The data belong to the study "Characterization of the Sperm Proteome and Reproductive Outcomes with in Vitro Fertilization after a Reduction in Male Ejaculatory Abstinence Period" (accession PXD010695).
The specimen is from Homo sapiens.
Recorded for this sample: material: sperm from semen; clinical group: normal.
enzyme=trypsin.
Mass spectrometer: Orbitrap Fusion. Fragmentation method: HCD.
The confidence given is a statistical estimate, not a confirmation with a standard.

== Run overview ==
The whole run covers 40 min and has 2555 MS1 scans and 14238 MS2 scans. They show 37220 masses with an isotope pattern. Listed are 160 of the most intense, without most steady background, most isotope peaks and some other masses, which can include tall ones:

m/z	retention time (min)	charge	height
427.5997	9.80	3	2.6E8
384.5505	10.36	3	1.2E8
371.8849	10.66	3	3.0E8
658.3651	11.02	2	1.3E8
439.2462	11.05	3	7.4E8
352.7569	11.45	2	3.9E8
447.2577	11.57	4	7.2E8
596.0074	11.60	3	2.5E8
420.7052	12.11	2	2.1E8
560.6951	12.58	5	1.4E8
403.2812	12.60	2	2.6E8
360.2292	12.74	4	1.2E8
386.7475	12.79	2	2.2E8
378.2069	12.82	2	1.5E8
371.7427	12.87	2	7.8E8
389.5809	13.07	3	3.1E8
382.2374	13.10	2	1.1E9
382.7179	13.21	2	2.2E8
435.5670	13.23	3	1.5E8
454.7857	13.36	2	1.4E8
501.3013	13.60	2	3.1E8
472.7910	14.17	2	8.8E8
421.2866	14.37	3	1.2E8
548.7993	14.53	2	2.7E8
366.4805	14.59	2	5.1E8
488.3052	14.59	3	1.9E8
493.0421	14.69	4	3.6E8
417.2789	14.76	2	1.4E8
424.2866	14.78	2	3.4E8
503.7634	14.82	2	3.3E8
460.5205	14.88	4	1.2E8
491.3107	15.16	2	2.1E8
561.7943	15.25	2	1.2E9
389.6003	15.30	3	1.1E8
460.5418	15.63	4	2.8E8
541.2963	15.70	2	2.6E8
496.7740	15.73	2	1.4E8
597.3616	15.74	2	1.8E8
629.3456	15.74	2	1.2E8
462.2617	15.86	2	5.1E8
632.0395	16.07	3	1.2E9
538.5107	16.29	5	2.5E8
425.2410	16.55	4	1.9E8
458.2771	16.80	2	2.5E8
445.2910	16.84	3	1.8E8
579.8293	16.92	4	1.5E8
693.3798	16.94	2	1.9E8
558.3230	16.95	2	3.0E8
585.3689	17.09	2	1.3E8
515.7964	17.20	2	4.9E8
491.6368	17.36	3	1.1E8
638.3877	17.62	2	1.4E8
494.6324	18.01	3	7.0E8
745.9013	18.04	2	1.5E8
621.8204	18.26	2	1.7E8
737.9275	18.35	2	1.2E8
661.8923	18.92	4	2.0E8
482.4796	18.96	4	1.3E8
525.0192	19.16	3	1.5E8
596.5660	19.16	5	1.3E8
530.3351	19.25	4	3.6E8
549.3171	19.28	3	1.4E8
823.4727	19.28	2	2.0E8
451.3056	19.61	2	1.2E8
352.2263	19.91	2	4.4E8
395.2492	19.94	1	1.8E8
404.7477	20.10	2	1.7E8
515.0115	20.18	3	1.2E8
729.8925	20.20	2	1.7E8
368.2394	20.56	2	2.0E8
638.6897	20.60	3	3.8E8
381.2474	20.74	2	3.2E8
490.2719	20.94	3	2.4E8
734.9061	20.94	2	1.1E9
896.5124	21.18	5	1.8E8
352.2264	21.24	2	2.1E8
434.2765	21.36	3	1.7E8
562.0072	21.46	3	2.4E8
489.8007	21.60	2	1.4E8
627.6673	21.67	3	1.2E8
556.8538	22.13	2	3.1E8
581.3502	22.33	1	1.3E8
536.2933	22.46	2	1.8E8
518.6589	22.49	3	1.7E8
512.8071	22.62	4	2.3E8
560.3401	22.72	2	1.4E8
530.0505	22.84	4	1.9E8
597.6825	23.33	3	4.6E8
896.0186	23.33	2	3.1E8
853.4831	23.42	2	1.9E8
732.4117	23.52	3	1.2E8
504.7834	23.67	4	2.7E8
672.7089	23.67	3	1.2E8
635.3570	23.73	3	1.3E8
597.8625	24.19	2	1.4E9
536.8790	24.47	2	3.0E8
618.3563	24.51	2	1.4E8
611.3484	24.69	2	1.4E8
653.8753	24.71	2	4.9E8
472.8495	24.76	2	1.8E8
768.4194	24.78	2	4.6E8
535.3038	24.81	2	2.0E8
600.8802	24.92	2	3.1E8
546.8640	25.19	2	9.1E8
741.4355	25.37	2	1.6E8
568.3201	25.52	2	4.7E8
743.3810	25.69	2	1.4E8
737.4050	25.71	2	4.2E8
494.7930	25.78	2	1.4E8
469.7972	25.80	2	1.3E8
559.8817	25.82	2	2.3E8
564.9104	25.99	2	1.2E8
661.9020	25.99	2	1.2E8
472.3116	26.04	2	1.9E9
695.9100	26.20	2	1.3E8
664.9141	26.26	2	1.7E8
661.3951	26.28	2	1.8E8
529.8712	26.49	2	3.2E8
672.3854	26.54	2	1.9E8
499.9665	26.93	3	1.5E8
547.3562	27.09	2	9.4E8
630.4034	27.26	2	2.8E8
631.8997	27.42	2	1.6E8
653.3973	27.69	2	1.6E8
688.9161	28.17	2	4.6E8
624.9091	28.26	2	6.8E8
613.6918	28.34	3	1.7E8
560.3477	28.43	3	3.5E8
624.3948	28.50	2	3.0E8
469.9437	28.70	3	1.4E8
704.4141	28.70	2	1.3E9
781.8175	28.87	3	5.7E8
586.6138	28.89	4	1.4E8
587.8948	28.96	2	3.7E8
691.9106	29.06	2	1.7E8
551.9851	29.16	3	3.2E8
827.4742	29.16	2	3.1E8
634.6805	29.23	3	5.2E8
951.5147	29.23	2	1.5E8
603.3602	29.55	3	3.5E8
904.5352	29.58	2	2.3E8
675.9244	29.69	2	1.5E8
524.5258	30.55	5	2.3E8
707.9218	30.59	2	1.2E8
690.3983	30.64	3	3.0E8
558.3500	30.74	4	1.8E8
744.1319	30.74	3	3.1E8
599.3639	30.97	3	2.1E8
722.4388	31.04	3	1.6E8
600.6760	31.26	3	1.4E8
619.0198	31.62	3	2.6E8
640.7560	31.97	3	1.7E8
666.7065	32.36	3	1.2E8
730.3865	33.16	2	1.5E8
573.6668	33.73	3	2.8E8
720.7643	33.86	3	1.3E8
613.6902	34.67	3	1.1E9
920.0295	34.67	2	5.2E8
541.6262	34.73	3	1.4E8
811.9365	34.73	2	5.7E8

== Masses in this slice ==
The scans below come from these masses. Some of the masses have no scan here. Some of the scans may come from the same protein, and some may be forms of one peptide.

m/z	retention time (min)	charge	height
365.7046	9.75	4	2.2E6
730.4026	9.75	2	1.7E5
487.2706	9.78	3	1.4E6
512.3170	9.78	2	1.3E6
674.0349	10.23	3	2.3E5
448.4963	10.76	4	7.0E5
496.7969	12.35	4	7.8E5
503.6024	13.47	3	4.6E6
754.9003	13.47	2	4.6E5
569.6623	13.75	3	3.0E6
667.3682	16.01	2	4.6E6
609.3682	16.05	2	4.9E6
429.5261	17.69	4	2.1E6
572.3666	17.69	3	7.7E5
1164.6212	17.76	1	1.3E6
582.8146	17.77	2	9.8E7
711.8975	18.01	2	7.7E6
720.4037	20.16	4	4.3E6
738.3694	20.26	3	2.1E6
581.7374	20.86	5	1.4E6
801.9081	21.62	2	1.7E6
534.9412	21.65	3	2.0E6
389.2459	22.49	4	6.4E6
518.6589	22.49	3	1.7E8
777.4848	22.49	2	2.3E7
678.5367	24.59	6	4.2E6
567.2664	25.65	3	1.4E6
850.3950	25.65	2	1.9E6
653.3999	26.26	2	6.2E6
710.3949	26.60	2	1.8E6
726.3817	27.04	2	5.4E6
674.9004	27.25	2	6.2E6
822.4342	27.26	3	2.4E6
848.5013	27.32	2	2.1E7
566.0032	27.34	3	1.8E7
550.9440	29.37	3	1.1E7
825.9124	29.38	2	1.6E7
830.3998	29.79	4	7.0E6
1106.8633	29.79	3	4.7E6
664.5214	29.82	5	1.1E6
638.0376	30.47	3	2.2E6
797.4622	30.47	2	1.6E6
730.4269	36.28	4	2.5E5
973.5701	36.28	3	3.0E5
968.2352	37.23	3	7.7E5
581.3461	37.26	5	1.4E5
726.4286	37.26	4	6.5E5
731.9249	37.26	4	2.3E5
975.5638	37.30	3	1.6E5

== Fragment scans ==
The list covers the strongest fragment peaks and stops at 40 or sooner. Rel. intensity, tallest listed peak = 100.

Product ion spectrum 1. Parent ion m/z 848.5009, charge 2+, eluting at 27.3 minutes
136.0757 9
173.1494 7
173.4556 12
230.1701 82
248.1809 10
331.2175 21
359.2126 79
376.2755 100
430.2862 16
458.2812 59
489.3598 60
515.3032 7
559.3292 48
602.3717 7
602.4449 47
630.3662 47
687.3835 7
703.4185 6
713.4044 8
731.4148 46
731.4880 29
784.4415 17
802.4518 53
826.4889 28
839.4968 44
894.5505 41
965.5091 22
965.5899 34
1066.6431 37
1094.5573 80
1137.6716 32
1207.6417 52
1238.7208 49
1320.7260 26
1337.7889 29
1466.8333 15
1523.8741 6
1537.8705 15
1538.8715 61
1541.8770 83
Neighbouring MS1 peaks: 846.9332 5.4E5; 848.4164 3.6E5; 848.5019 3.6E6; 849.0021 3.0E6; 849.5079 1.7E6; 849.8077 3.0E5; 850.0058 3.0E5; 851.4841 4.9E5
What each peak is: y1 at 376.2755; intact tag at 230.1701; b8 at 1094.5573; b1 at 359.2126; y2 at 489.3598; b2 at 458.2812; b6 at 802.4518; b9 at 1207.6417; y9 at 1238.7208; b3 at 559.3292; b4 at 630.3662; y3 at 602.4449; b5 at 731.4148; precursor-H2O++ at 839.4968; y5 at 894.5505; y7 at 1066.6431; y6 at 965.5899; y8 at 1137.6716; y4 at 731.4880; y10 at 1337.7889; b10 at 1320.7260; b7 at 965.5091; a1 at 331.2175; b6-H2O at 784.4415; a2 at 430.2862; imm. Y at 136.0757; b5-H2O at 713.4044; a4 at 602.3717; a5 at 703.4185
Leading candidate: (tmt)-EVTATAYEIIK(tmt)
Certainty: secure

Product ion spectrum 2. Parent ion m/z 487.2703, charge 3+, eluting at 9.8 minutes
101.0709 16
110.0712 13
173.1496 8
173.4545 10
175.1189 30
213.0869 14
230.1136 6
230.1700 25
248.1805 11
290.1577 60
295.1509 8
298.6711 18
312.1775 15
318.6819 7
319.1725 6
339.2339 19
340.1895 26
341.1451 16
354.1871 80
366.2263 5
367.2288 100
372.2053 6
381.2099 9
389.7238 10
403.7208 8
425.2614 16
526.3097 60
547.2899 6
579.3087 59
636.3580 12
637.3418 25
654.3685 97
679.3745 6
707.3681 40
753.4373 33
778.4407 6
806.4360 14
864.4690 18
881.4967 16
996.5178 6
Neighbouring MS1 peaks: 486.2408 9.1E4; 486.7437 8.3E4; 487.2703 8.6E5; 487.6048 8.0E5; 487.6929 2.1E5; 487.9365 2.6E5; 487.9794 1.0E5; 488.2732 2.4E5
What each peak is: b1 at 367.2288; y5 at 654.3685; b4++ at 354.1871; y4 at 526.3097; b3++ at 290.1577; b3 at 579.3087; b4 at 707.3681; y6 at 753.4373; y1 at 175.1189; intact tag at 230.1700; y5-NH3 at 637.3418; a1 at 339.2339; y7-NH3 at 864.4690; imm. Q at 101.0709; y3 at 425.2614; y7 at 881.4967; PDQ internal at 341.1451; y2 at 312.1775; b5 at 806.4360; PD internal at 213.0869; imm. H at 110.0712; y5-H2O at 636.3580; y2-NH3 at 295.1509; b5++ at 403.7208; y5-H2O++ at 318.6819; a5 at 778.4407; y8 at 996.5178; a4 at 679.3745; y5-NH3++ at 319.1725; y9++ at 547.2899; QT internal at 230.1136
Leading candidate: (tmt)-HPDQVQTLHR
Certainty: secure

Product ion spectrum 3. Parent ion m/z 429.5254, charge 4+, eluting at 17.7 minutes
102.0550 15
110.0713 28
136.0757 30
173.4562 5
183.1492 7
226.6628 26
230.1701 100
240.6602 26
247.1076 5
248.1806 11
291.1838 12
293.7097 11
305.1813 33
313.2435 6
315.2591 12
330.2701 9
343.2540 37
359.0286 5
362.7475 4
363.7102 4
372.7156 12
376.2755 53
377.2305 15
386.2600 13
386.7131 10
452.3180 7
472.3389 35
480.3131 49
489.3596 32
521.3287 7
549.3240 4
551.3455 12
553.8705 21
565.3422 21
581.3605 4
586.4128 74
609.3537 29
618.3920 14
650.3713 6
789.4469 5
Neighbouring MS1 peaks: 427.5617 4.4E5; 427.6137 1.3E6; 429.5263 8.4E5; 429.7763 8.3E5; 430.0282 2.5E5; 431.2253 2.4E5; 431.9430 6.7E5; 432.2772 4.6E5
What each peak is: intact tag at 230.1701; y3 at 586.4128; y1 at 376.2755; b2 at 480.3131; b1 at 343.2540; y4++ at 472.3389; b3++ at 305.1813; y2 at 489.3596; imm. Y at 136.0757; b3 at 609.3537; imm. H at 110.0713; b2++ at 240.6602; b5++ at 565.3422; y5++ at 553.8705; imm. E at 102.0550; b5+++ at 377.2305; y6++ at 618.3920; a1 at 315.2591; y3++ at 293.7097; b4++ at 386.7131; YK(tmt) internal at 521.3287; a2 at 452.3180; EYK(tmt) internal at 650.3713; a3 at 581.3605
Leading candidate: (tmt)-IHEYK(tmt)PLK(tmt)
Certainty: secure

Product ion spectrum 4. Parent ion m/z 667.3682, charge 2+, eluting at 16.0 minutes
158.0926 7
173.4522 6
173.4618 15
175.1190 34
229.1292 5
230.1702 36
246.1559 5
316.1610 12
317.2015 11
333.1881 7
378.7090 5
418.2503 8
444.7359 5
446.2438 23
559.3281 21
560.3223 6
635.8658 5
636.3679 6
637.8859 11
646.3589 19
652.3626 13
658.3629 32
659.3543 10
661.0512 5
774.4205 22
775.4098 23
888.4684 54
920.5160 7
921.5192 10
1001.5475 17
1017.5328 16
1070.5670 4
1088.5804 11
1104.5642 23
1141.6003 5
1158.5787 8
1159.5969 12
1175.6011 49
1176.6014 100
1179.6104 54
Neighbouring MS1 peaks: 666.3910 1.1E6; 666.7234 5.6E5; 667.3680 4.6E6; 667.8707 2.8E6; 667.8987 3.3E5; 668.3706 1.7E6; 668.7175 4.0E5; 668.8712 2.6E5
What each peak is: b6 at 888.4684; intact tag at 230.1702; y1 at 175.1190; precursor-H2O++ at 658.3629; b2 at 446.2438; y7 at 775.4098; b5 at 774.4205; b3 at 559.3281; b4 at 646.3589; b7 at 1001.5475; y9 at 1017.5328; y3-NH3 at 316.1610; b8 at 1088.5804; b1 at 317.2015; a2 at 418.2503; y1-NH3 at 158.0926; y3 at 333.1881; b9-H2O at 1141.6003; y2 at 246.1559; y2-NH3 at 229.1292; b8-H2O at 1070.5670
Leading candidate: (tmt)-SELSQNISAR
Certainty: secure

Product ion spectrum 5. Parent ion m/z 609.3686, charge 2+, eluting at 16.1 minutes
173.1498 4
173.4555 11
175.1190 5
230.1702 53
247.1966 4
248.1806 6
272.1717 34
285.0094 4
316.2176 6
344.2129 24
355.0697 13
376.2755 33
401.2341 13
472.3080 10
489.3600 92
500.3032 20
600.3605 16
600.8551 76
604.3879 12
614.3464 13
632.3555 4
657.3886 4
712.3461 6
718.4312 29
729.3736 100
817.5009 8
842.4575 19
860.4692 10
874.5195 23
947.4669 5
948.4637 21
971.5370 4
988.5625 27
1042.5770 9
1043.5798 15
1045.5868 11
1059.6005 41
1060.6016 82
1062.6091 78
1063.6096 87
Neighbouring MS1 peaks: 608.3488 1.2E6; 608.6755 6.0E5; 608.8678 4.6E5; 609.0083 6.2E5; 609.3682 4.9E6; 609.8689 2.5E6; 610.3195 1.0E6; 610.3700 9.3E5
What each peak is: b5 at 729.3736; y2 at 489.3600; precursor-NH3++ at 600.8551; intact tag at 230.1702; y1 at 376.2755; y4 at 718.4312; b1 at 344.2129; y6 at 874.5195; b3 at 500.3032; b6 at 842.4575; precursor-H2O++ at 600.3605; b4 at 614.3464; b2 at 401.2341; y3 at 604.3879; a3 at 472.3080; y5 at 817.5009; a1 at 316.2176; b5-NH3 at 712.3461
Leading candidate: (tmt)-NGVNDIK(tmt)
Certainty: secure

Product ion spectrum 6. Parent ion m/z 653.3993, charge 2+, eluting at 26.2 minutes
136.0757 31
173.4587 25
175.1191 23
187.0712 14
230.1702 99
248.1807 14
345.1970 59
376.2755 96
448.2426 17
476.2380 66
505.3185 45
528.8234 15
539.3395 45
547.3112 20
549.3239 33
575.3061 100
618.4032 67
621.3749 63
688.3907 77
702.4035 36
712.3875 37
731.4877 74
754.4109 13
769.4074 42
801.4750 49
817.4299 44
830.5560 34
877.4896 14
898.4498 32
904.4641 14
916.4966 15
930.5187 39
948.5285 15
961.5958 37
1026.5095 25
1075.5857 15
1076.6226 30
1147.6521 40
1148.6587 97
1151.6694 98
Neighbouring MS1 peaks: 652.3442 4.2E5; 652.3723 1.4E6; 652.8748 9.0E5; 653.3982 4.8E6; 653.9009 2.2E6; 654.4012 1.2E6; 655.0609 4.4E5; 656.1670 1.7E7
What each peak is: b3 at 575.3061; intact tag at 230.1702; y1 at 376.2755; b4 at 688.3907; y4 at 731.4877; y3 at 618.4032; b2 at 476.2380; b1 at 345.1970; b5 at 801.4750; y2 at 505.3185; b6 at 930.5187; y6 at 961.5958; y5 at 830.5560; a3 at 547.3112; a2 at 448.2426
Leading candidate: (tmt)-DMVILEK(tmt)
Certainty: probable

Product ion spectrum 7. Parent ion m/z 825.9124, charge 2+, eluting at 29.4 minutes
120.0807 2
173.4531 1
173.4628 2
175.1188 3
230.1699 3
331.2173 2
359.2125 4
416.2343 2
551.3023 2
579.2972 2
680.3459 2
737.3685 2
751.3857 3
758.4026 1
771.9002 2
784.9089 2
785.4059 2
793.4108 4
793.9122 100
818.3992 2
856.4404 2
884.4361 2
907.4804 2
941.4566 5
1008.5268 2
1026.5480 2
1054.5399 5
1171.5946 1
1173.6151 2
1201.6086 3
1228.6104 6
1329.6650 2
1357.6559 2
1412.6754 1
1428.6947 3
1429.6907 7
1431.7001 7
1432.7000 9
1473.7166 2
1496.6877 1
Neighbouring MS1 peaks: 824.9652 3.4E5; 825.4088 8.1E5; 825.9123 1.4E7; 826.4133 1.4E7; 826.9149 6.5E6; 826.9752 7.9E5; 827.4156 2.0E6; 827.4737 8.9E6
What each peak is: precursor-CH4SO++ at 793.9122; y11-CH4SO at 1228.6104; b8 at 1054.5399; b7 at 941.4566; b1 at 359.2125; b9 at 1201.6086; intact tag at 230.1699; y1 at 175.1188; y9-CH4SO at 1008.5268; b3 at 579.2972; b6 at 884.4361; a1 at 331.2173; a6 at 856.4404; a3 at 551.3023; a9 at 1173.6151; b5 at 737.3685; y8-CH4SO at 907.4804; b4 at 680.3459; b10 at 1329.6650; a8 at 1026.5480; imm. F at 120.0807; b2 at 416.2343; y10-CH4SO at 1171.5946
Leading candidate: (tmt)-EGYTGFGLFQM(ox)R
Certainty: secure

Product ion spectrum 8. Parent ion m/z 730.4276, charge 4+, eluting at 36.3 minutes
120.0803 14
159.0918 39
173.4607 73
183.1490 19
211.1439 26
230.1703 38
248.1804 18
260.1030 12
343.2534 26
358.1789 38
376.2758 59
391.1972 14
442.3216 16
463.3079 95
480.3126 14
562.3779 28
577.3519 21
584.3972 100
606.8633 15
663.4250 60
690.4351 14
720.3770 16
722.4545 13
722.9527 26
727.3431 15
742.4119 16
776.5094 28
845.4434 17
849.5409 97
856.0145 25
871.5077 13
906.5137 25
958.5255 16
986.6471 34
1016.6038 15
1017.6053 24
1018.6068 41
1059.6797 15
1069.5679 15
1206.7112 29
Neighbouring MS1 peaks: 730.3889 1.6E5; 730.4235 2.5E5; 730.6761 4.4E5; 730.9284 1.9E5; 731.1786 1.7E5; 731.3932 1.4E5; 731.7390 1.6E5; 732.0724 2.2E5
What each peak is: b3 at 584.3972; b6 at 849.5409; y2 at 463.3079; y4 at 663.4250; y1 at 376.2758; imm. W at 159.0918; PIM(ox) internal at 358.1789; intact tag at 230.1703; y7 at 986.6471; b9 at 1206.7112; y5 at 776.5094; y3 at 562.3779; b1 at 343.2534; PI internal at 211.1439; PI-CO internal at 183.1490; PLDTNW internal at 727.3431; b8 at 1059.6797
Leading candidate: (tmt)-LLQPPAPIM(ox)PLDTNWPLLTVSK(tmt)
Certainty: secure

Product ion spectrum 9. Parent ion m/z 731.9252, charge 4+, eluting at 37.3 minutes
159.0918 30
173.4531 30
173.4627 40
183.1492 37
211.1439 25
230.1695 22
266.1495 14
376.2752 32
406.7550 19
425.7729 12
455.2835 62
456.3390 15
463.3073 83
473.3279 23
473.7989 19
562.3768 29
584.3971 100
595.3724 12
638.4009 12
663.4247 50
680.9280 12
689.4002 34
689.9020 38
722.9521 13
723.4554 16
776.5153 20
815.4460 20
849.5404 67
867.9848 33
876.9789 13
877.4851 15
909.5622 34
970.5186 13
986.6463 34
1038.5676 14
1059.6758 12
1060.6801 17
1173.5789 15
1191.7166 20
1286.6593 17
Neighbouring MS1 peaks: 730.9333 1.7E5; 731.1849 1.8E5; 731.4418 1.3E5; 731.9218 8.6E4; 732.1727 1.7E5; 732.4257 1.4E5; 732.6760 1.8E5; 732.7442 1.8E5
Against scan 8, the neutral mass is about 5.99 Da heavier. Recurring here: that scan's b6, b8, y1, y2, y3, y4, y5 and y7.
What each peak is: b3 at 584.3971; y2 at 463.3073; b6 at 849.5404; y4 at 663.4247; PI-CO internal at 183.1492; y7 at 986.6463; y13++ at 867.9848; y1 at 376.2752; imm. W at 159.0918; y3 at 562.3768; PI internal at 211.1439; intact tag at 230.1695; y5 at 776.5153; b2 at 456.3390; PPA internal at 266.1495; y16++ at 1038.5676; b8 at 1059.6758
Leading candidate: (tmt)-LLQPPAPIMPLDTNWPLLTVSK(tmt) with a sodium ion in place of a proton (+21.982 Da); the site is not settled
Certainty: probable

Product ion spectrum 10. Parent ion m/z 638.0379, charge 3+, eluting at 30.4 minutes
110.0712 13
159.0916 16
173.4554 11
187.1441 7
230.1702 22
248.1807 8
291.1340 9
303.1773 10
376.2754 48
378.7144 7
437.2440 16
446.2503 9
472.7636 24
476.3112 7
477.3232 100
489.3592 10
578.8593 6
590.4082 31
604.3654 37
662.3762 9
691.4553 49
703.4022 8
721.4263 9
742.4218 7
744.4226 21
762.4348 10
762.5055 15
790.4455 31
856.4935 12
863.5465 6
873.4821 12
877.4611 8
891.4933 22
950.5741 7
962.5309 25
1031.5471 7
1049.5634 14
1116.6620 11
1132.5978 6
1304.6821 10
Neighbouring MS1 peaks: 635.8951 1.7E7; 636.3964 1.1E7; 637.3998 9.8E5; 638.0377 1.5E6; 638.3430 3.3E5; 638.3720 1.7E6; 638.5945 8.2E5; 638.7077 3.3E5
What each peak is: y2 at 477.3232; y4 at 691.4553; y1 at 376.2754; b3 at 604.3654; b4 at 790.4455; y3 at 590.4082; b6 at 962.5309; intact tag at 230.1702; b5 at 891.4933; imm. W at 159.0916; b7 at 1049.5634; b5-H2O at 873.4821; b10-H2O at 1304.6821; b7-H2O at 1031.5471; b2 at 476.3112; y7 at 950.5741; y6 at 863.5465; b8-H2O at 1132.5978
Leading candidate: (tmt)-VFQWTASTATITK(tmt)
Certainty: secure

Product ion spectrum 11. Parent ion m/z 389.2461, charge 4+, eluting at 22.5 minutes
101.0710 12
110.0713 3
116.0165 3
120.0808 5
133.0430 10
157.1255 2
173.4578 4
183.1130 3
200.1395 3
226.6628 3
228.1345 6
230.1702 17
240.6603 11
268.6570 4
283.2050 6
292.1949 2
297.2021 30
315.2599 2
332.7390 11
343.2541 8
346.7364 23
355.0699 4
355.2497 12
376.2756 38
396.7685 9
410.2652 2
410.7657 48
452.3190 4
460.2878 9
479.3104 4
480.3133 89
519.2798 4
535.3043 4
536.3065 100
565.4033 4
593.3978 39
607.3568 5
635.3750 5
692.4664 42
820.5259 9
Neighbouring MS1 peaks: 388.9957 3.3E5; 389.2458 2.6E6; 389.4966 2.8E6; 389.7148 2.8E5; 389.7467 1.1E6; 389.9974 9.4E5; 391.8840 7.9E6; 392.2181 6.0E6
What each peak is: y2 at 536.3065; b2 at 480.3133; b5++ at 410.7657; b4 at 692.4664; b3 at 593.3978; y1 at 376.2756; b3++ at 297.2021; b4++ at 346.7364; intact tag at 230.1702; imm. Q at 101.0710; b2++ at 240.6603; imm. C(cam) at 133.0430; b5 at 820.5259; b1 at 343.2541; VQ internal at 228.1345; y3 at 635.3750; a2 at 452.3190; y2++ at 268.6570; a3 at 565.4033; y2-NH3 at 519.2798; VQ-CO internal at 200.1395; imm. H at 110.0713; a1 at 315.2599
Leading candidate: (tmt)-LHIVQVVC(cam)K(tmt)
Certainty: secure

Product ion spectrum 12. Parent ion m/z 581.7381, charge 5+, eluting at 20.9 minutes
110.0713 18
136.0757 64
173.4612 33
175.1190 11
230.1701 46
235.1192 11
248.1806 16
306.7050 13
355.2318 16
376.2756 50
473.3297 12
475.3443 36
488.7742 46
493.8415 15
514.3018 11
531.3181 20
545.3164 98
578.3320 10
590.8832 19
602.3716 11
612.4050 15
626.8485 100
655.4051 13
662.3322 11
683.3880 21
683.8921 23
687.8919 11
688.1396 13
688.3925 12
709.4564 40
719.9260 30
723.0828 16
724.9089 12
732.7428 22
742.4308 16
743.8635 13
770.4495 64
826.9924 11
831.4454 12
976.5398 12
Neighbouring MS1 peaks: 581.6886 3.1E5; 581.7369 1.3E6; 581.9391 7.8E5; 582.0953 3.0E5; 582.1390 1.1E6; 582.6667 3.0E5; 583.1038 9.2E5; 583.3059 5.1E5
What each peak is: b9++ at 626.8485; b8++ at 545.3164; y9++ at 770.4495; imm. Y at 136.0757; y1 at 376.2756; intact tag at 230.1701; b7++ at 488.7742; y4 at 709.4564; y2 at 475.3443; y8++ at 719.9260; b10++ M+1 at 683.8921; b15+++ at 732.7428; b10++ at 683.3880; y6++ at 590.8832; imm. H at 110.0713; y4++ at 355.2318; y3 at 612.4050; y7++ at 655.4051; y3++ at 306.7050; b11-H2O++ at 724.9089; b7 at 976.5398; y10++ at 826.9924; PH internal at 235.1192; precursor-NH3^5 at 578.3320
Leading candidate: (tmt)-GRPTTAYIYITEENK(tmt)PHVK(tmt)
Certainty: secure

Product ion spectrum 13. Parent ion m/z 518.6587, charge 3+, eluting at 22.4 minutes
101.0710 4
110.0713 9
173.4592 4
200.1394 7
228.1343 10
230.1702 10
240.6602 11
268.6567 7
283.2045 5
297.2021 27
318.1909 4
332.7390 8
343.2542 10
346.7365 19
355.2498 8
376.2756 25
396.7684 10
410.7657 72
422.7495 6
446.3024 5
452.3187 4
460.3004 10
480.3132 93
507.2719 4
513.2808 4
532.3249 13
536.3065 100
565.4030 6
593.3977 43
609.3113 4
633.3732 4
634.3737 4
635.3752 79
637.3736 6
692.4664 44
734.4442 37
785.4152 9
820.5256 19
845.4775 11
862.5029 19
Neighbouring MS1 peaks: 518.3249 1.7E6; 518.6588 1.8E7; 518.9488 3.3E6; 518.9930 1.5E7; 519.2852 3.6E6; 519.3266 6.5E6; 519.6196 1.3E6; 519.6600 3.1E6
Same neutral mass as scan 11, in a different charge state and at about the same time. Recurring here: that scan's b4, b4++, b5, b5++, y1, y2, y2++ and y3.
What each peak is: y2 at 536.3065; b2 at 480.3132; y3 at 635.3752; b5++ at 410.7657; b4 at 692.4664; b3 at 593.3977; y4 at 734.4442; b3++ at 297.2021; y1 at 376.2756; y5 at 862.5029; b4++ at 346.7365; b5 at 820.5256; b2++ at 240.6602; y5-NH3 at 845.4775; b1 at 343.2542; intact tag at 230.1702; VQ internal at 228.1343; b6++ at 460.3004; imm. H at 110.0713; y2++ at 268.6567; VQ-CO internal at 200.1394; a3 at 565.4030; y3++ at 318.1909; imm. Q at 101.0710; a2 at 452.3187
Leading candidate: (tmt)-LHIVQVVC(cam)K(tmt)
Certainty: secure

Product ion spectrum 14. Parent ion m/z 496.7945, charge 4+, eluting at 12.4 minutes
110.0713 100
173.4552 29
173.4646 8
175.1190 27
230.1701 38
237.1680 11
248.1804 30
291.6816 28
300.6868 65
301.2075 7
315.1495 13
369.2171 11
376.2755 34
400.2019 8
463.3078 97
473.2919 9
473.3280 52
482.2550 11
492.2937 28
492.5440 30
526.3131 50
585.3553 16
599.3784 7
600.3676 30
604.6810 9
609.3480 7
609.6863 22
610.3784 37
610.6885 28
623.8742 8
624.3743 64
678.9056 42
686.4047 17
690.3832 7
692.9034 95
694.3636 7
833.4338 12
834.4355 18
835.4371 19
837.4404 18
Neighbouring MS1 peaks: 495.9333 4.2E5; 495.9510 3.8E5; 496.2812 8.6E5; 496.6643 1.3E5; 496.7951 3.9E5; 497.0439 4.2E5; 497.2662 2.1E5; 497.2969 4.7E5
What each peak is: imm. H at 110.0713; y2 at 463.3078; b8++ at 692.9034; y3++ at 300.6868; b7++ at 624.3743; b5++ at 526.3131; intact tag at 230.1701; y1 at 376.2755; y3 at 600.3676; precursor-NH3++++ at 492.5440; y3-H2O++ at 291.6816; precursor-H2O++++ at 492.2937; y4++ at 369.2171; b4 at 694.3636
Leading candidate: (tmt)-FTSEK(tmt)PVHHSK(tmt)
Certainty: secure

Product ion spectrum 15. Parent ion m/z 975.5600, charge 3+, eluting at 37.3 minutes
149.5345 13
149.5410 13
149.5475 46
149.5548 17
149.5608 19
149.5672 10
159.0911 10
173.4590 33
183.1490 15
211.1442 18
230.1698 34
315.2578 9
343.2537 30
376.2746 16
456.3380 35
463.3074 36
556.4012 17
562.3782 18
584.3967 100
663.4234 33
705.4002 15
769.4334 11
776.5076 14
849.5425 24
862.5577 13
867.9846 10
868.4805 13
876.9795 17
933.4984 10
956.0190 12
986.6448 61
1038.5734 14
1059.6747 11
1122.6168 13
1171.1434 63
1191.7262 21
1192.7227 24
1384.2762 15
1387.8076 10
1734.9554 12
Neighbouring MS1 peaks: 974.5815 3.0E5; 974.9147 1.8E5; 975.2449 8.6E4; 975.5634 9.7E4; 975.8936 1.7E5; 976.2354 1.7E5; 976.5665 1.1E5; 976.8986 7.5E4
The same neutral mass as scan 9, in a different charge state and at about the same time. Recurring here: that scan's y1, y2, y3, y4, y5, y7, y13++ and y16++.
What each peak is: b3 at 584.3967; y19++ at 1171.1434; y7 at 986.6448; y2 at 463.3074; b2 at 456.3380; intact tag at 230.1698; y4 at 663.4234; b1 at 343.2537; b6 at 849.5425; PI internal at 211.1442; y3 at 562.3782; a3 at 556.4012; y1 at 376.2746; PI-CO internal at 183.1490; y16++ at 1038.5734; y5 at 776.5076; y18++ at 1122.6168; y13++ M+1 at 868.4805; y13 at 1734.9554; b8 at 1059.6747; y13++ at 867.9846; imm. W at 159.0911; y14++ at 933.4984; y10 at 1387.8076; a1 at 315.2578
Leading candidate: (tmt)-LLQPPAPIMPLDTNWPLLTVSK(tmt) + a sodium ion in place of a proton (+21.982 Da) (site open)
Certainty: probable

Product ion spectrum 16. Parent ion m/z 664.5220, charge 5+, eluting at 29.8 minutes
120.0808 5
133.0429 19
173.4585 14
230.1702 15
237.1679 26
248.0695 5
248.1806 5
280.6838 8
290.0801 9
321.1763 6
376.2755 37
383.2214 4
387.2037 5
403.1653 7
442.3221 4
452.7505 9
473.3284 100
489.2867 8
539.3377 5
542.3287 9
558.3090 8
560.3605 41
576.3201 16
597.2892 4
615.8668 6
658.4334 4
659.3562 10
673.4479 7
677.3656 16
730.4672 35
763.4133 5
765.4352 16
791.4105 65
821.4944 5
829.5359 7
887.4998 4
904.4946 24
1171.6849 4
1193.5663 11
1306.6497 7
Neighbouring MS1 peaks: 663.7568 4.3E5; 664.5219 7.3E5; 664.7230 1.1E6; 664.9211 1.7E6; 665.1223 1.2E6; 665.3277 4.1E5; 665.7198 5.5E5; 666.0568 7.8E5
What each peak is: y2 at 473.3284; b6 at 791.4105; y3 at 560.3605; y1 at 376.2755; y5 at 730.4672; y2++ at 237.1679; b7 at 904.4946; imm. C(cam) at 133.0429; b5 at 677.3656; b4 at 576.3201; intact tag at 230.1702; b9 at 1193.5663; b5-H2O at 659.3562; C(cam)E internal at 290.0801; b3 at 489.2867; b4-H2O at 558.3090; y3++ at 280.6838; y6 at 829.5359; IC(cam)E internal at 403.1653; y4 at 673.4479; b10 at 1306.6497; SC(cam) internal at 248.0695; a6 at 763.4133
Leading candidate: (tmt)-ASTSTNIC(cam)ELC(cam)TC(cam)GDETLSC(cam)VGLSPK(tmt)
Certainty: secure

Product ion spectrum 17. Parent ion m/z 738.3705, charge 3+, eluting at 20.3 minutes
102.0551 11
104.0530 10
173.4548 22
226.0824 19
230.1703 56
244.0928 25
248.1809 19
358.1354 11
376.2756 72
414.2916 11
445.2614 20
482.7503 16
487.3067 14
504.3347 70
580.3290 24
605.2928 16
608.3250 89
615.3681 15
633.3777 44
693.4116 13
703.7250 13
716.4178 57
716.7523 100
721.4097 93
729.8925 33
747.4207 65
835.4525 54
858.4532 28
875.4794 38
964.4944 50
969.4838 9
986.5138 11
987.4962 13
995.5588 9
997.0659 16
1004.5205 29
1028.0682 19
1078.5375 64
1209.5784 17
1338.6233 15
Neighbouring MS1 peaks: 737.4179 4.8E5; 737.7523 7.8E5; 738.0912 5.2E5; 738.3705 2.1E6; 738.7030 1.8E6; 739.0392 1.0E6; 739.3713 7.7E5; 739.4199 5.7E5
What each peak is: b4 at 721.4097; b3 at 608.3250; y1 at 376.2756; y2 at 504.3347; y4 at 747.4207; b7 at 1078.5375; intact tag at 230.1703; b5 at 835.4525; b6 at 964.4944; y3 at 633.3777; y5 at 875.4794; y6 at 1004.5205; y5-NH3 at 858.4532; NE internal at 244.0928; a3 at 580.3290; b2 at 445.2614; NE-H2O internal at 226.0824; b8 at 1209.5784; b9 at 1338.6233; y3-H2O at 615.3681; y2-NH3 at 487.3067; y6-NH3 at 987.4962; a4 at 693.4116; y6-H2O at 986.5138; NEN internal at 358.1354; imm. E at 102.0551; imm. M at 104.0530
Leading candidate: (tmt)-TNYINENMEQNEQK(tmt)
Certainty: secure

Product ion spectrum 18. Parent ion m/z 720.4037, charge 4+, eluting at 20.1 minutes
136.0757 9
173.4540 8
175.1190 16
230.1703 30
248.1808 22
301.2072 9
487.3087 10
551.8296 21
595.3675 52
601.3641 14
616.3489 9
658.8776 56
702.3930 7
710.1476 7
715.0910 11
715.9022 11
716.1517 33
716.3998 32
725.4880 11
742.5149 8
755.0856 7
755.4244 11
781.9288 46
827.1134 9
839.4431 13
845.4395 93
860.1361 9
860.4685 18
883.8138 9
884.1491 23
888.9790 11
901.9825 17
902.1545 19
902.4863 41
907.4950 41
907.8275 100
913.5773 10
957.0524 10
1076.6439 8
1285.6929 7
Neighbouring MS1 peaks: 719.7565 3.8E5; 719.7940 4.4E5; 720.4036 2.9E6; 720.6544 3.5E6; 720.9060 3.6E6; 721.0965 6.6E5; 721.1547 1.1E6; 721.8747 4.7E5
What each peak is: b12++ at 845.4395; b8++ at 658.8776; y8++ at 595.3675; y12++ at 781.9288; precursor-NH3++++ at 716.1517; precursor-NH3++++ M+1 at 716.3998; intact tag at 230.1703; b6++ at 551.8296; y19+++ M+1 at 860.4685; b13++ at 901.9825; y1 at 175.1190; b7++ at 601.3641; y13++ at 839.4431; y14++ at 888.9790; precursor-H2O++++ at 715.9022; y16+++ M+1 at 755.4244; y4-NH3 at 725.4880; b3 at 487.3087; y6 at 913.5773; y18+++ at 827.1134; b1 at 301.2072; b4 at 616.3489; y19+++ at 860.1361; imm. Y at 136.0757; y4 at 742.5149; y7 at 1076.6439; b9++ at 702.3930; y16+++ at 755.0856
Leading candidate: (tmt)-AVSEK(tmt)EVDSGNDIYGNPIK(tmt)R
Certainty: secure

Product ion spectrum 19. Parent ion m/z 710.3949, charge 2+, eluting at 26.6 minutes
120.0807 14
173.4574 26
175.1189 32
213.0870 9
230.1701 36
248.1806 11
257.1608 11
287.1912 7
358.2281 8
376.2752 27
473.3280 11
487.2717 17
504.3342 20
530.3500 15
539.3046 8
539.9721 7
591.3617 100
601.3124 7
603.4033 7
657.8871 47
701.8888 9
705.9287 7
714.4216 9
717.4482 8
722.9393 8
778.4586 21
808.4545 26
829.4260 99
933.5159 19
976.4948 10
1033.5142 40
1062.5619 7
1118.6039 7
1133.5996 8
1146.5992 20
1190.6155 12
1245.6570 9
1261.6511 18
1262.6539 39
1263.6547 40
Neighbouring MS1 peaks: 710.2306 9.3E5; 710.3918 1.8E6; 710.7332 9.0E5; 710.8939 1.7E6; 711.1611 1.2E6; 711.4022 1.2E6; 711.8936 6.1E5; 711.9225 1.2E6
What each peak is: y5 at 591.3617; b7 at 829.4260; b9 at 1033.5142; intact tag at 230.1701; y1 at 175.1189; b10 at 1146.5992; y9 at 933.5159; b3 at 487.2717; imm. F at 120.0807; y2-NH3 at 257.1608; b8 at 976.4948; b11 at 1245.6570; b2 at 358.2281; y11 at 1133.5996; y10 at 1062.5619; a10 at 1118.6039; b5 at 601.3124; b1 at 287.1912
Leading candidate: (tmt)-GAEGGLDFGIVR
Certainty: secure

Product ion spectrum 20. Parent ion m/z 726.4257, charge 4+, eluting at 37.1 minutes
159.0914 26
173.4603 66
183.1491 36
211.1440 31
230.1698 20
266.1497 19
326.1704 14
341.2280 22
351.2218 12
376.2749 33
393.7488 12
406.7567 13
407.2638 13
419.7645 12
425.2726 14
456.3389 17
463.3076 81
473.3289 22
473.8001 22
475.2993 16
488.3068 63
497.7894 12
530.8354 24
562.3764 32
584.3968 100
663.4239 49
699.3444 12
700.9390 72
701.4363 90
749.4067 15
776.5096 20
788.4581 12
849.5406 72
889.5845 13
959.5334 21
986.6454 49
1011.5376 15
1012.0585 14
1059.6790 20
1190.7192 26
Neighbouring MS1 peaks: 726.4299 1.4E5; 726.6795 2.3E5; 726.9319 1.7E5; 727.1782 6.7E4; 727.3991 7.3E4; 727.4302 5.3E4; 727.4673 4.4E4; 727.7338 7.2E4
Against scan 8, this peptide measures about 16.01 Da lighter. Shared peaks include that scan's b6, b8, y1, y2, y3, y4, y5 and y7. Moved by the same mass: that scan's b9 to 1190.7192.
What each peak is: b3 at 584.3968; y2 at 463.3076; b6 at 849.5406; y7 at 986.6454; y4 at 663.4239; PI-CO internal at 183.1491; y1 at 376.2749; y3 at 562.3764; PI internal at 211.1440; b9 at 1190.7192; imm. W at 159.0914; y5 at 776.5096; b8 at 1059.6790; intact tag at 230.1698; PPA internal at 266.1497; b2 at 456.3389; PLLT internal at 425.2726; PLD internal at 326.1704; y6 at 889.5845
Leading candidate: (tmt)-LLQPPAPIMPLDTNWPLLTVSK(tmt)
Certainty: secure

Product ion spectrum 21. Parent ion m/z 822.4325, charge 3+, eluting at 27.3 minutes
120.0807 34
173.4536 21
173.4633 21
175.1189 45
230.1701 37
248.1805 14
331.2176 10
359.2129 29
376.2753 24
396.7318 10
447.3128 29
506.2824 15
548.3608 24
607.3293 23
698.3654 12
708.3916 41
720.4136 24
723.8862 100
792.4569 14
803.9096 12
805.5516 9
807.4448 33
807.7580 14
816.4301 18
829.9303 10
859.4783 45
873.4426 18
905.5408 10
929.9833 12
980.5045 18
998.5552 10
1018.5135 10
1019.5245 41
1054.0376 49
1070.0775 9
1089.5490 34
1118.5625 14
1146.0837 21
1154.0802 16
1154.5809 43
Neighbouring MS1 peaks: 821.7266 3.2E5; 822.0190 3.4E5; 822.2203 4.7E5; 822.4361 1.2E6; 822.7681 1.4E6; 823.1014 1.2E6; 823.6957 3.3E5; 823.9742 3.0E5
What each peak is: y13++ at 723.8862; b17++ at 1054.0376; y1 at 175.1189; y8 at 859.4783; b7 at 1019.5245; intact tag at 230.1701; imm. F at 120.0807; b18++ at 1089.5490; b5 at 807.4448; b1 at 359.2129; b4 at 720.4136; b3 at 607.3293; b19++ at 1146.0837; y16++ at 873.4426; y18++ at 980.5045; precursor-H2O+++ at 816.4301; b2 at 506.2824; b12++ at 803.9096; y17++ at 929.9833; a1 at 331.2176; y9-NH3 at 998.5552; b16++ at 1018.5135; y15++ at 829.9303
Leading candidate: (tmt)-EFTISPDC(cam)GTIRPQGFAAIR
Certainty: secure

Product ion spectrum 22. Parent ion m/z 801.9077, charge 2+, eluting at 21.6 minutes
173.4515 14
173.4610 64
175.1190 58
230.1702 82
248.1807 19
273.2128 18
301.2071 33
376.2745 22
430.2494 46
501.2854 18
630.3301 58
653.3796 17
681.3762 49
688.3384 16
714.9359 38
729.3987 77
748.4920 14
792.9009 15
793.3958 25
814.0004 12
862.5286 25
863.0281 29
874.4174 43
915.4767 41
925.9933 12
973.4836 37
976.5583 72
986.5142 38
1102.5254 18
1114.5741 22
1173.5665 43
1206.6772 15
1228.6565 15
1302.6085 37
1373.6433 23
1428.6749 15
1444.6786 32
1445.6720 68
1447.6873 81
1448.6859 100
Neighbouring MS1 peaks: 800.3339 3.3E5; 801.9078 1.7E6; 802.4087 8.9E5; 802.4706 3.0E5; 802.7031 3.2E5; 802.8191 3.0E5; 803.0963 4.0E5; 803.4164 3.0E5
What each peak is: intact tag at 230.1702; b5 at 729.3987; b4 at 630.3301; y1 at 175.1190; b2 at 430.2494; y7 at 874.4174; y10 at 1173.5665; b6 at 915.4767; b7 at 986.5142; y8 at 973.4836; y11 at 1302.6085; b1 at 301.2071; precursor-NH3++ at 793.3958; b8 at 1114.5741; a1 at 273.2128; b3 at 501.2854; y9 at 1102.5254; y6 at 688.3384; precursor-H2O++ at 792.9009
Leading candidate: (tmt)-AEAEVWAQANER
Certainty: secure

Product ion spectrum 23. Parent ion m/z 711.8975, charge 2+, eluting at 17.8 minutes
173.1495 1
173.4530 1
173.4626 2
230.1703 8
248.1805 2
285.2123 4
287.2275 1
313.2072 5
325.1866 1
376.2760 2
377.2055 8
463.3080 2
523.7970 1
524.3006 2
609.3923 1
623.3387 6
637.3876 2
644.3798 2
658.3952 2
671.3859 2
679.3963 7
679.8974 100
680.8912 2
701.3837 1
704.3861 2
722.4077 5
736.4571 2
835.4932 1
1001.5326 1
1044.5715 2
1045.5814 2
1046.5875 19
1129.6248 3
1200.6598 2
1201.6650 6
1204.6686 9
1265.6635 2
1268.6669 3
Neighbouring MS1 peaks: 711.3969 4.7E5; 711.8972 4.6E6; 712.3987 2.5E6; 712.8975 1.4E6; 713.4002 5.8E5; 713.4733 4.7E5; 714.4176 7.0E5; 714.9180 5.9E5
What each peak is: precursor-CH4SO++ at 679.8974; y7 at 1046.5875; intact tag at 230.1703; b1 at 377.2055; y3 at 623.3387; y4 at 722.4077; y2 at 463.3080; y1 at 376.2760; b5-CH4SO at 736.4571; b4-CH4SO at 637.3876; b3-CH4SO at 524.3006; y5 at 835.4932; y7++ at 523.7970; b4 at 701.3837; PNI internal at 325.1866
Leading candidate: (tmt)-M(ox)PNIVC(cam)SK(tmt)
Certainty: secure

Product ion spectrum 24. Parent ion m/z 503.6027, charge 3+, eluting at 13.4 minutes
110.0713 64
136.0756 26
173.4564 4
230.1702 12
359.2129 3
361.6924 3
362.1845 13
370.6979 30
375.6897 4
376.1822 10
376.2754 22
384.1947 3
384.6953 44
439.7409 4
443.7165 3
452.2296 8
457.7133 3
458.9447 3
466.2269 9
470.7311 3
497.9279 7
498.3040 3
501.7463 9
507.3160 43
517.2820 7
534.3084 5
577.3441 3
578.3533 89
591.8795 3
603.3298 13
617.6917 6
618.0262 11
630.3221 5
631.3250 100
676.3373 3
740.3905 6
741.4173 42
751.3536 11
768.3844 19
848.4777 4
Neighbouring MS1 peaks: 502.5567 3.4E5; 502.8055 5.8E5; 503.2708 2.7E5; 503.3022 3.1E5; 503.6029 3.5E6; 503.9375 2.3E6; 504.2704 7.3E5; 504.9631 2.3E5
What each peak is: b4 at 631.3250; y3 at 578.3533; imm. H at 110.0713; b5++ at 384.6953; y2 at 507.3160; y4 at 741.4173; imm. Y at 136.0756; y1 at 376.2754; b5 at 768.3844; a4 at 603.3298; intact tag at 230.1702; b5-NH3 at 751.3536; b5-NH3++ at 376.1822; b6++ at 466.2269; b7++ at 501.7463; b3 at 517.2820; precursor-NH3+++ at 497.9279; a5 at 740.3905; b5-H2O++ at 375.6897; y5++ at 439.7409; b1 at 359.2129; b6-NH3++ at 457.7133
Leading candidate: (tmt)-ETGNHYAMK(tmt)
Certainty: secure

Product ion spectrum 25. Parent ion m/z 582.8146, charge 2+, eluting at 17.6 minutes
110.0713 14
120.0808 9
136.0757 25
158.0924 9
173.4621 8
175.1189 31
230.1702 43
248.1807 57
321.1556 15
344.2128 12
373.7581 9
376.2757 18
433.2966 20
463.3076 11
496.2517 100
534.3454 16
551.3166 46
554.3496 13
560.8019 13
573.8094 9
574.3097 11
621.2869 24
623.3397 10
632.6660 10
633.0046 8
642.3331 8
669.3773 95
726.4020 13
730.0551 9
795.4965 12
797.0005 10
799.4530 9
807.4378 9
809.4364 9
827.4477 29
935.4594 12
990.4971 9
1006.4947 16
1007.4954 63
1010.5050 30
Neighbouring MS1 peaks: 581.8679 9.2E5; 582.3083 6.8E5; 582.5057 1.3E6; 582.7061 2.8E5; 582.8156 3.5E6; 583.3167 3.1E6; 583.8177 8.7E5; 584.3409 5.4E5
What each peak is: y4 at 496.2517; b5 at 669.3773; intact tag at 230.1702; y1 at 175.1189; b7 at 827.4477; imm. Y at 136.0757; y2-NH3 at 321.1556; b6 at 726.4020; b4 at 554.3496; b2 at 344.2128; precursor-H2O++ M+1 at 574.3097; y1-NH3 at 158.0924; a7 at 799.4530; precursor-H2O++ at 573.8094; b7-H2O at 809.4364
Leading candidate: (tmt)-GGPLDGTYR
Certainty: secure

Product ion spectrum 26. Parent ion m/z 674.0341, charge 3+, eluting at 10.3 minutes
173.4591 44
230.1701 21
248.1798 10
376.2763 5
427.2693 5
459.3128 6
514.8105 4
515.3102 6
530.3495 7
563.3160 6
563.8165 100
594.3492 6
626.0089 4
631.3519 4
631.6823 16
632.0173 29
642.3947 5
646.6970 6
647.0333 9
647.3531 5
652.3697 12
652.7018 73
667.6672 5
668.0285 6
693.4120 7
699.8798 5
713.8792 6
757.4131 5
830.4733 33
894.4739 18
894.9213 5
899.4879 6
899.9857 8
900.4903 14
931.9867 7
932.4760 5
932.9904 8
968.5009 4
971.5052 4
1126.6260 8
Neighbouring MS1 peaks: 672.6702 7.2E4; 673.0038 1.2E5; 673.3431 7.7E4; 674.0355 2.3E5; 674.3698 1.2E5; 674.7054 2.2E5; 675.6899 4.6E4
What each peak is: b6++ at 563.8165; precursor-CH4SO+++ at 652.7018; y5-CH4SO at 830.4733; intact tag at 230.1701; y5 at 894.4739; b6 at 1126.6260; y3-CH4SO at 530.3495; y4-CH4SO at 693.4120; precursor-H2O+++ at 668.0285; b8++ at 713.8792; y3 at 594.3492; y2-CH4SO at 459.3128; b3++ at 427.2693; y4 at 757.4131; y1 at 376.2763
Leading candidate: (tmt)-HK(tmt)ETGN(deam)HYAM(ox)K(tmt)
Certainty: secure

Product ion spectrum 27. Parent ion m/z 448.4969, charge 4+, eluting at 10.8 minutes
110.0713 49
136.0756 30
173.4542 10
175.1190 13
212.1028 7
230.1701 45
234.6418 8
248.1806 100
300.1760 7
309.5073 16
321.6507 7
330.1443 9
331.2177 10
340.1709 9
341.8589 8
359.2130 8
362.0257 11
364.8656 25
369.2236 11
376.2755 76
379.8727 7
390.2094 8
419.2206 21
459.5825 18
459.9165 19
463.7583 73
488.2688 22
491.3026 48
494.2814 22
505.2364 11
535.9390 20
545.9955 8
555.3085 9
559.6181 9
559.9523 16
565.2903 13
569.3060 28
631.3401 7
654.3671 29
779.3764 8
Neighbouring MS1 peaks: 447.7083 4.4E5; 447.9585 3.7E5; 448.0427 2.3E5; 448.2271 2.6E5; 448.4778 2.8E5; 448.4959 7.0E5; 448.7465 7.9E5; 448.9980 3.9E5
What each peak is: none
Leading candidate: no confident match

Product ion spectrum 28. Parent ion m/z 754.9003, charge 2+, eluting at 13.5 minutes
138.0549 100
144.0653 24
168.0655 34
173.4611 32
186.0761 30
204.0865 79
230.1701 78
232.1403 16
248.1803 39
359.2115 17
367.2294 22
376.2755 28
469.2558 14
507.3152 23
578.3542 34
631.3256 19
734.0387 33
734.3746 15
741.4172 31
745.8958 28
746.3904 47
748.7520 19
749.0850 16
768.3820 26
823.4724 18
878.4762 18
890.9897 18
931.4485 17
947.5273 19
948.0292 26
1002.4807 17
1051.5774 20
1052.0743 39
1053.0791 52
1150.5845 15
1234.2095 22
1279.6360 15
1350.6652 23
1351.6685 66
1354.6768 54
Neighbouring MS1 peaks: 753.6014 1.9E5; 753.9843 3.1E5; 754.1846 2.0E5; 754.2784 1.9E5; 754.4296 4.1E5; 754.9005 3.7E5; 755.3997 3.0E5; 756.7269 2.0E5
The same neutral mass as scan 24, at another charge and at about the same time. Shared peaks include that scan's b1, b4, b5, y1, y2, y3 and y4.
What each peak is: intact tag at 230.1701; precursor-NH3++ at 746.3904; y3 at 578.3542; y4 at 741.4172; y1 at 376.2755; precursor-H2O++ at 745.8958; b5 at 768.3820; y2 at 507.3152; b4 at 631.3256; y5 at 878.4762; b7 at 1002.4807; b1 at 359.2115; b6 at 931.4485; y8 at 1150.5845
Leading candidate: (tmt)-ETGNHYAMK(tmt)
Certainty: secure

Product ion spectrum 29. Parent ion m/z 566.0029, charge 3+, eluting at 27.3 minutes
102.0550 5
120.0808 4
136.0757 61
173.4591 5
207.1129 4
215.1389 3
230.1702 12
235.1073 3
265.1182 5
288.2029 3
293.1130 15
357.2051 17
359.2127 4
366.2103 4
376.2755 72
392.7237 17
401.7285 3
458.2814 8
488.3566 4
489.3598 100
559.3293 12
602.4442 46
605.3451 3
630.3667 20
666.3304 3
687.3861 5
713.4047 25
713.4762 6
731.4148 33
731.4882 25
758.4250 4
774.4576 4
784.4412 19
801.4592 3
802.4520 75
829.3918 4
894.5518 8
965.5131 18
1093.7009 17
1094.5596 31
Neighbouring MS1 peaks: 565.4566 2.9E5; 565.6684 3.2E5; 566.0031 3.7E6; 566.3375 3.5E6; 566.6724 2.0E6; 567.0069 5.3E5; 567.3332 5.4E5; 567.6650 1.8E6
Same neutral mass as scan 1, in a different charge state and at about the same time. The peaks in common include that scan's b6, b7, b8, y1, y2, y3, y4 and y5.
What each peak is: y2 at 489.3598; b6 at 802.4520; y1 at 376.2755; imm. Y at 136.0757; y3 at 602.4442; b5 at 731.4148; b8 at 1094.5596; b5-H2O at 713.4047; y4 at 731.4882; b4 at 630.3667; b6-H2O at 784.4412; b7 at 965.5131; YE internal at 293.1130; b3 at 559.3293; intact tag at 230.1702; b2 at 458.2814; y5 at 894.5518; y4-H2O at 713.4762; imm. E at 102.0550; YE-CO internal at 265.1182; AY-CO internal at 207.1129; a6 at 774.4576; b1 at 359.2127; AY internal at 235.1073
Leading candidate: (tmt)-EVTATAYEIIK(tmt)
Certainty: secure

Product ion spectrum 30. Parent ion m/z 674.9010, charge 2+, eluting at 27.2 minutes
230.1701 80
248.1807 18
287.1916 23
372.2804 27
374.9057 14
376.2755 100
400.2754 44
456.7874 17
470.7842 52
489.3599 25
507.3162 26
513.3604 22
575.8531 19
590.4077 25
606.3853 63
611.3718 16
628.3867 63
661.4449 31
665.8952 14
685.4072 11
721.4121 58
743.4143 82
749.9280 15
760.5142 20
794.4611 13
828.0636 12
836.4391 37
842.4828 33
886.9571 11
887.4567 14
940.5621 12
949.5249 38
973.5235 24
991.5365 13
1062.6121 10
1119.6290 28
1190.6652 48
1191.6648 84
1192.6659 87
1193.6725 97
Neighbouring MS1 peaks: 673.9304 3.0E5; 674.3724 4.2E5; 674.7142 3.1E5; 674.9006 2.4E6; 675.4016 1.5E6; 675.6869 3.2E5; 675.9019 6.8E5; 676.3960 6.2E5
What each peak is: y1 at 376.2755; b5 at 743.4143; intact tag at 230.1701; y3 at 606.3853; b4 at 628.3867; y4 at 721.4121; b2 at 400.2754; y6 at 949.5249; y5 at 836.4391; b6 at 842.4828; a2 at 372.2804; y2 at 507.3162; b7 at 973.5235; b1 at 287.1916; b3 at 513.3604; precursor-H2O++ at 665.8952; y7 at 1062.6121
Leading candidate: (tmt)-GIIDDVMK(tmt)
Certainty: secure

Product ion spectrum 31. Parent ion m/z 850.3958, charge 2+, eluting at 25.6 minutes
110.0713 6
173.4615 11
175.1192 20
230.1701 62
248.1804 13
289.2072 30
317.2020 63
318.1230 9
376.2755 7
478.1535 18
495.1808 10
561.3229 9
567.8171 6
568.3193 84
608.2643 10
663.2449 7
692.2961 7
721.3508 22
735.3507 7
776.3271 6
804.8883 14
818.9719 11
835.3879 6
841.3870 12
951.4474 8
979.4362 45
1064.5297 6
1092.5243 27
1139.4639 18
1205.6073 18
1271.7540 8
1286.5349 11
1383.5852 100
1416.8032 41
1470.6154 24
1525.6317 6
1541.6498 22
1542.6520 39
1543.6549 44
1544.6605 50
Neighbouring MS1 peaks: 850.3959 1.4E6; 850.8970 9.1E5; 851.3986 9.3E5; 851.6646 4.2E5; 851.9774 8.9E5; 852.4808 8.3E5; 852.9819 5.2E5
What each peak is: y10 at 1383.5852; b1 at 317.2020; intact tag at 230.1701; b6 at 979.4362; a1 at 289.2072; b7 at 1092.5243; b4 at 721.3508; y1 at 175.1192; b8 at 1205.6073; y8 at 1139.4639; y3-NH3 at 478.1535; precursor-H2O++ at 841.3870; y9 at 1286.5349; y3 at 495.1808; y4 at 608.2643; b3 at 561.3229; y2-NH3 at 318.1230; a6 at 951.4474; PFC(cam)EE internal at 663.2449; y10++ at 692.2961; a7 at 1064.5297; PFC(cam)EEI internal at 776.3271
Leading candidate: (tmt)-SPFC(cam)EEIIC(cam)C(cam)R
Certainty: secure

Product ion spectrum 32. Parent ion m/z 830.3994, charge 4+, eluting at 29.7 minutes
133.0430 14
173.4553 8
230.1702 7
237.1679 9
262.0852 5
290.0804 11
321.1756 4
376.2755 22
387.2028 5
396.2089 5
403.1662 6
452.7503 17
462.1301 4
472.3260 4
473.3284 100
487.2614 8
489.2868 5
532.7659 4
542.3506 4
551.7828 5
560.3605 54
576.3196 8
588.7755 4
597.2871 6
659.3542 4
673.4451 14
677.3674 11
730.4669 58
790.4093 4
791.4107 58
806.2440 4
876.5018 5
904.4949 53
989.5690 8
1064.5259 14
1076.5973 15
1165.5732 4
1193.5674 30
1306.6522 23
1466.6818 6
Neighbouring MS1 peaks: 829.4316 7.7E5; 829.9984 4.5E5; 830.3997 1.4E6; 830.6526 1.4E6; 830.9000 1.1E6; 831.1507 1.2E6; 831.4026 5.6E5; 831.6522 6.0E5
Same neutral mass as scan 16, at another charge and at about the same time. The peaks in common include scan 16's b9, b10, y1, y2, y2++, y3, y4 and y5.
What each peak is: y2 at 473.3284; y5 at 730.4669; b6 at 791.4107; y3 at 560.3605; b7 at 904.4949; b9 at 1193.5674; b10 at 1306.6522; y1 at 376.2755; y8 at 1076.5973; b8 at 1064.5259; imm. C(cam) at 133.0430; y4 at 673.4451; b5 at 677.3674; C(cam)E internal at 290.0804; y2++ at 237.1679; b4 at 576.3196; y7 at 989.5690; intact tag at 230.1702; b11 at 1466.6818; IC(cam)E internal at 403.1662; b3 at 489.2868; a7 at 876.5018; C(cam)T internal at 262.0852; b5-H2O at 659.3542; C(cam)GDE internal at 462.1301; a9 at 1165.5732; y3-H2O at 542.3506
Leading candidate: (tmt)-ASTSTNIC(cam)ELC(cam)TC(cam)GDETLSC(cam)VGLSPK(tmt)
Certainty: secure

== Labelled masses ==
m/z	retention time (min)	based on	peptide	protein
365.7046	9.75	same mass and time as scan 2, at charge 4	(tmt)-HPDQVQTLHR	LRRC37B
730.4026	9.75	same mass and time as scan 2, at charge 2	(tmt)-HPDQVQTLHR	LRRC37B
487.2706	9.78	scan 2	(tmt)-HPDQVQTLHR	LRRC37B
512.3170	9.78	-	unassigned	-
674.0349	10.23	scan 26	(tmt)-HK(tmt)ETGN(deam)HYAM(ox)K(tmt)	PRKACA
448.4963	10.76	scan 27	unassigned	-
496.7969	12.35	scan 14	(tmt)-FTSEK(tmt)PVHHSK(tmt)	LDHAL6B
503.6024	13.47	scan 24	(tmt)-ETGNHYAMK(tmt)	PRKACA
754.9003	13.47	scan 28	(tmt)-ETGNHYAMK(tmt)	PRKACA
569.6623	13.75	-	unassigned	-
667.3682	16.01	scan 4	(tmt)-SELSQNISAR	WDR11
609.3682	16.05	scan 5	(tmt)-NGVNDIK(tmt)	PRKACA
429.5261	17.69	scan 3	(tmt)-IHEYK(tmt)PLK(tmt)	C6orf163
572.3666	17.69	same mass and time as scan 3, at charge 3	(tmt)-IHEYK(tmt)PLK(tmt)	C6orf163
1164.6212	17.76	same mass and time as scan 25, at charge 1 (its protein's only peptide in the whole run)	(tmt)-GGPLDGTYR	CA2 (rests on one peptide)
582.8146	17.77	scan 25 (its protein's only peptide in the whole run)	(tmt)-GGPLDGTYR	CA2 (rests on one peptide)
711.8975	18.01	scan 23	(tmt)-M(ox)PNIVC(cam)SK(tmt)	LDHAL6B
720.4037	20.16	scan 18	(tmt)-AVSEK(tmt)EVDSGNDIYGNPIK(tmt)R	TIMP2
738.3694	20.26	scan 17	(tmt)-TNYINENMEQNEQK(tmt)	LRRC37B
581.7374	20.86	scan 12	(tmt)-GRPTTAYIYITEENK(tmt)PHVK(tmt)	HYDIN
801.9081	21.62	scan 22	(tmt)-AEAEVWAQANER	C6orf163
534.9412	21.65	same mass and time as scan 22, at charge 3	(tmt)-AEAEVWAQANER	C6orf163
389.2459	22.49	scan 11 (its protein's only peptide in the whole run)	(tmt)-LHIVQVVC(cam)K(tmt)	CLIC1 (rests on one peptide)
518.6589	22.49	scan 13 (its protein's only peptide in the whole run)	(tmt)-LHIVQVVC(cam)K(tmt)	CLIC1 (rests on one peptide)
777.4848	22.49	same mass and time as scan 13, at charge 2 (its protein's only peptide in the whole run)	(tmt)-LHIVQVVC(cam)K(tmt)	CLIC1 (rests on one peptide)
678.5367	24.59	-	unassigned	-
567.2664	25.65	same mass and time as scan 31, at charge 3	(tmt)-SPFC(cam)EEIIC(cam)C(cam)R	CEP76
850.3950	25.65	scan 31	(tmt)-SPFC(cam)EEIIC(cam)C(cam)R	CEP76
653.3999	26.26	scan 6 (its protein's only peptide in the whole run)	(tmt)-DMVILEK(tmt)	CCDC90B (or a close relative) (rests on one peptide)
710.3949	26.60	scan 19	(tmt)-GAEGGLDFGIVR	HYDIN
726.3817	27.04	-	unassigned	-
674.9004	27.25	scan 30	(tmt)-GIIDDVMK(tmt)	CEP76
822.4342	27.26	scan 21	(tmt)-EFTISPDC(cam)GTIRPQGFAAIR	HYDIN
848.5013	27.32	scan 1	(tmt)-EVTATAYEIIK(tmt)	LDHAL6B
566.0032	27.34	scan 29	(tmt)-EVTATAYEIIK(tmt)	LDHAL6B
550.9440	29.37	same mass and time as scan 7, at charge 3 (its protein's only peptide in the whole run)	(tmt)-EGYTGFGLFQM(ox)R	LYZL4 (rests on one peptide)
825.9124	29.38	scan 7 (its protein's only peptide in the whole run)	(tmt)-EGYTGFGLFQM(ox)R	LYZL4 (rests on one peptide)
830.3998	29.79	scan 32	(tmt)-ASTSTNIC(cam)ELC(cam)TC(cam)GDETLSC(cam)VGLSPK(tmt)	LRRC37B
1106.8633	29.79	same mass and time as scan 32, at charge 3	(tmt)-ASTSTNIC(cam)ELC(cam)TC(cam)GDETLSC(cam)VGLSPK(tmt)	LRRC37B
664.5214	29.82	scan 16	(tmt)-ASTSTNIC(cam)ELC(cam)TC(cam)GDETLSC(cam)VGLSPK(tmt)	LRRC37B
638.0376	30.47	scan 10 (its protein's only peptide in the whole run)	(tmt)-VFQWTASTATITK(tmt)	LMNTD1 (rests on one peptide)
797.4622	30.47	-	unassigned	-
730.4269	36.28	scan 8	(tmt)-LLQPPAPIM(ox)PLDTNWPLLTVSK(tmt)	COPA
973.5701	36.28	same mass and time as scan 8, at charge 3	(tmt)-LLQPPAPIM(ox)PLDTNWPLLTVSK(tmt)	COPA
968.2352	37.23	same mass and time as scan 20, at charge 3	(tmt)-LLQPPAPIMPLDTNWPLLTVSK(tmt)	COPA
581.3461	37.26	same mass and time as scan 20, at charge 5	(tmt)-LLQPPAPIMPLDTNWPLLTVSK(tmt)	COPA
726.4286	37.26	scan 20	(tmt)-LLQPPAPIMPLDTNWPLLTVSK(tmt)	COPA
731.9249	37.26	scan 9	(tmt)-LLQPPAPIMPLDTNWPLLTVSK(tmt) and a sodium ion in place of a proton (+21.982 Da), position not fixed by the fragments	COPA
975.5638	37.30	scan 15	(tmt)-LLQPPAPIMPLDTNWPLLTVSK(tmt), carrying a sodium ion in place of a proton (+21.982 Da) at an undetermined site	COPA

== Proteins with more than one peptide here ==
- Scans 1, 14, 23 and 29: 3 peptides of L-lactate dehydrogenase A-like 6B (LDHAL6B, Q9BYZ2). These scans cover residues 61-71, 123-130 and 282-292 of its 381 residues.
- Scans 2, 16, 17 and 32: 3 peptides of Leucine-rich repeat-containing protein 37B (LRRC37B, Q96QE4). These scans cover residues 474-483, 514-539 and 873-886 of its 947 residues.
- Scans 3 and 22: 2 peptides of Uncharacterized protein C6orf163 (C6orf163, Q5TEZ5). These scans cover residues 32-39 and 74-85 of its 329 residues.
- Scans 5, 24, 26 and 28: 3 peptides of cAMP-dependent protein kinase catalytic subunit alpha (PRKACA, P17612). These scans cover residues 63-73 and 287-293 of its 351 residues.
- Scans 12, 19 and 21: 3 peptides of Hydrocephalus-inducing protein homolog (HYDIN, Q4G0P3). These scans cover residues 639-658, 3050-3061 and 3535-3553 of its 5121 residues.
- Scans 30 and 31: 2 peptides of Centrosomal protein of 76 kDa (CEP76, Q8TAP6). These scans cover residues 60-67 and 615-625 of its 659 residues.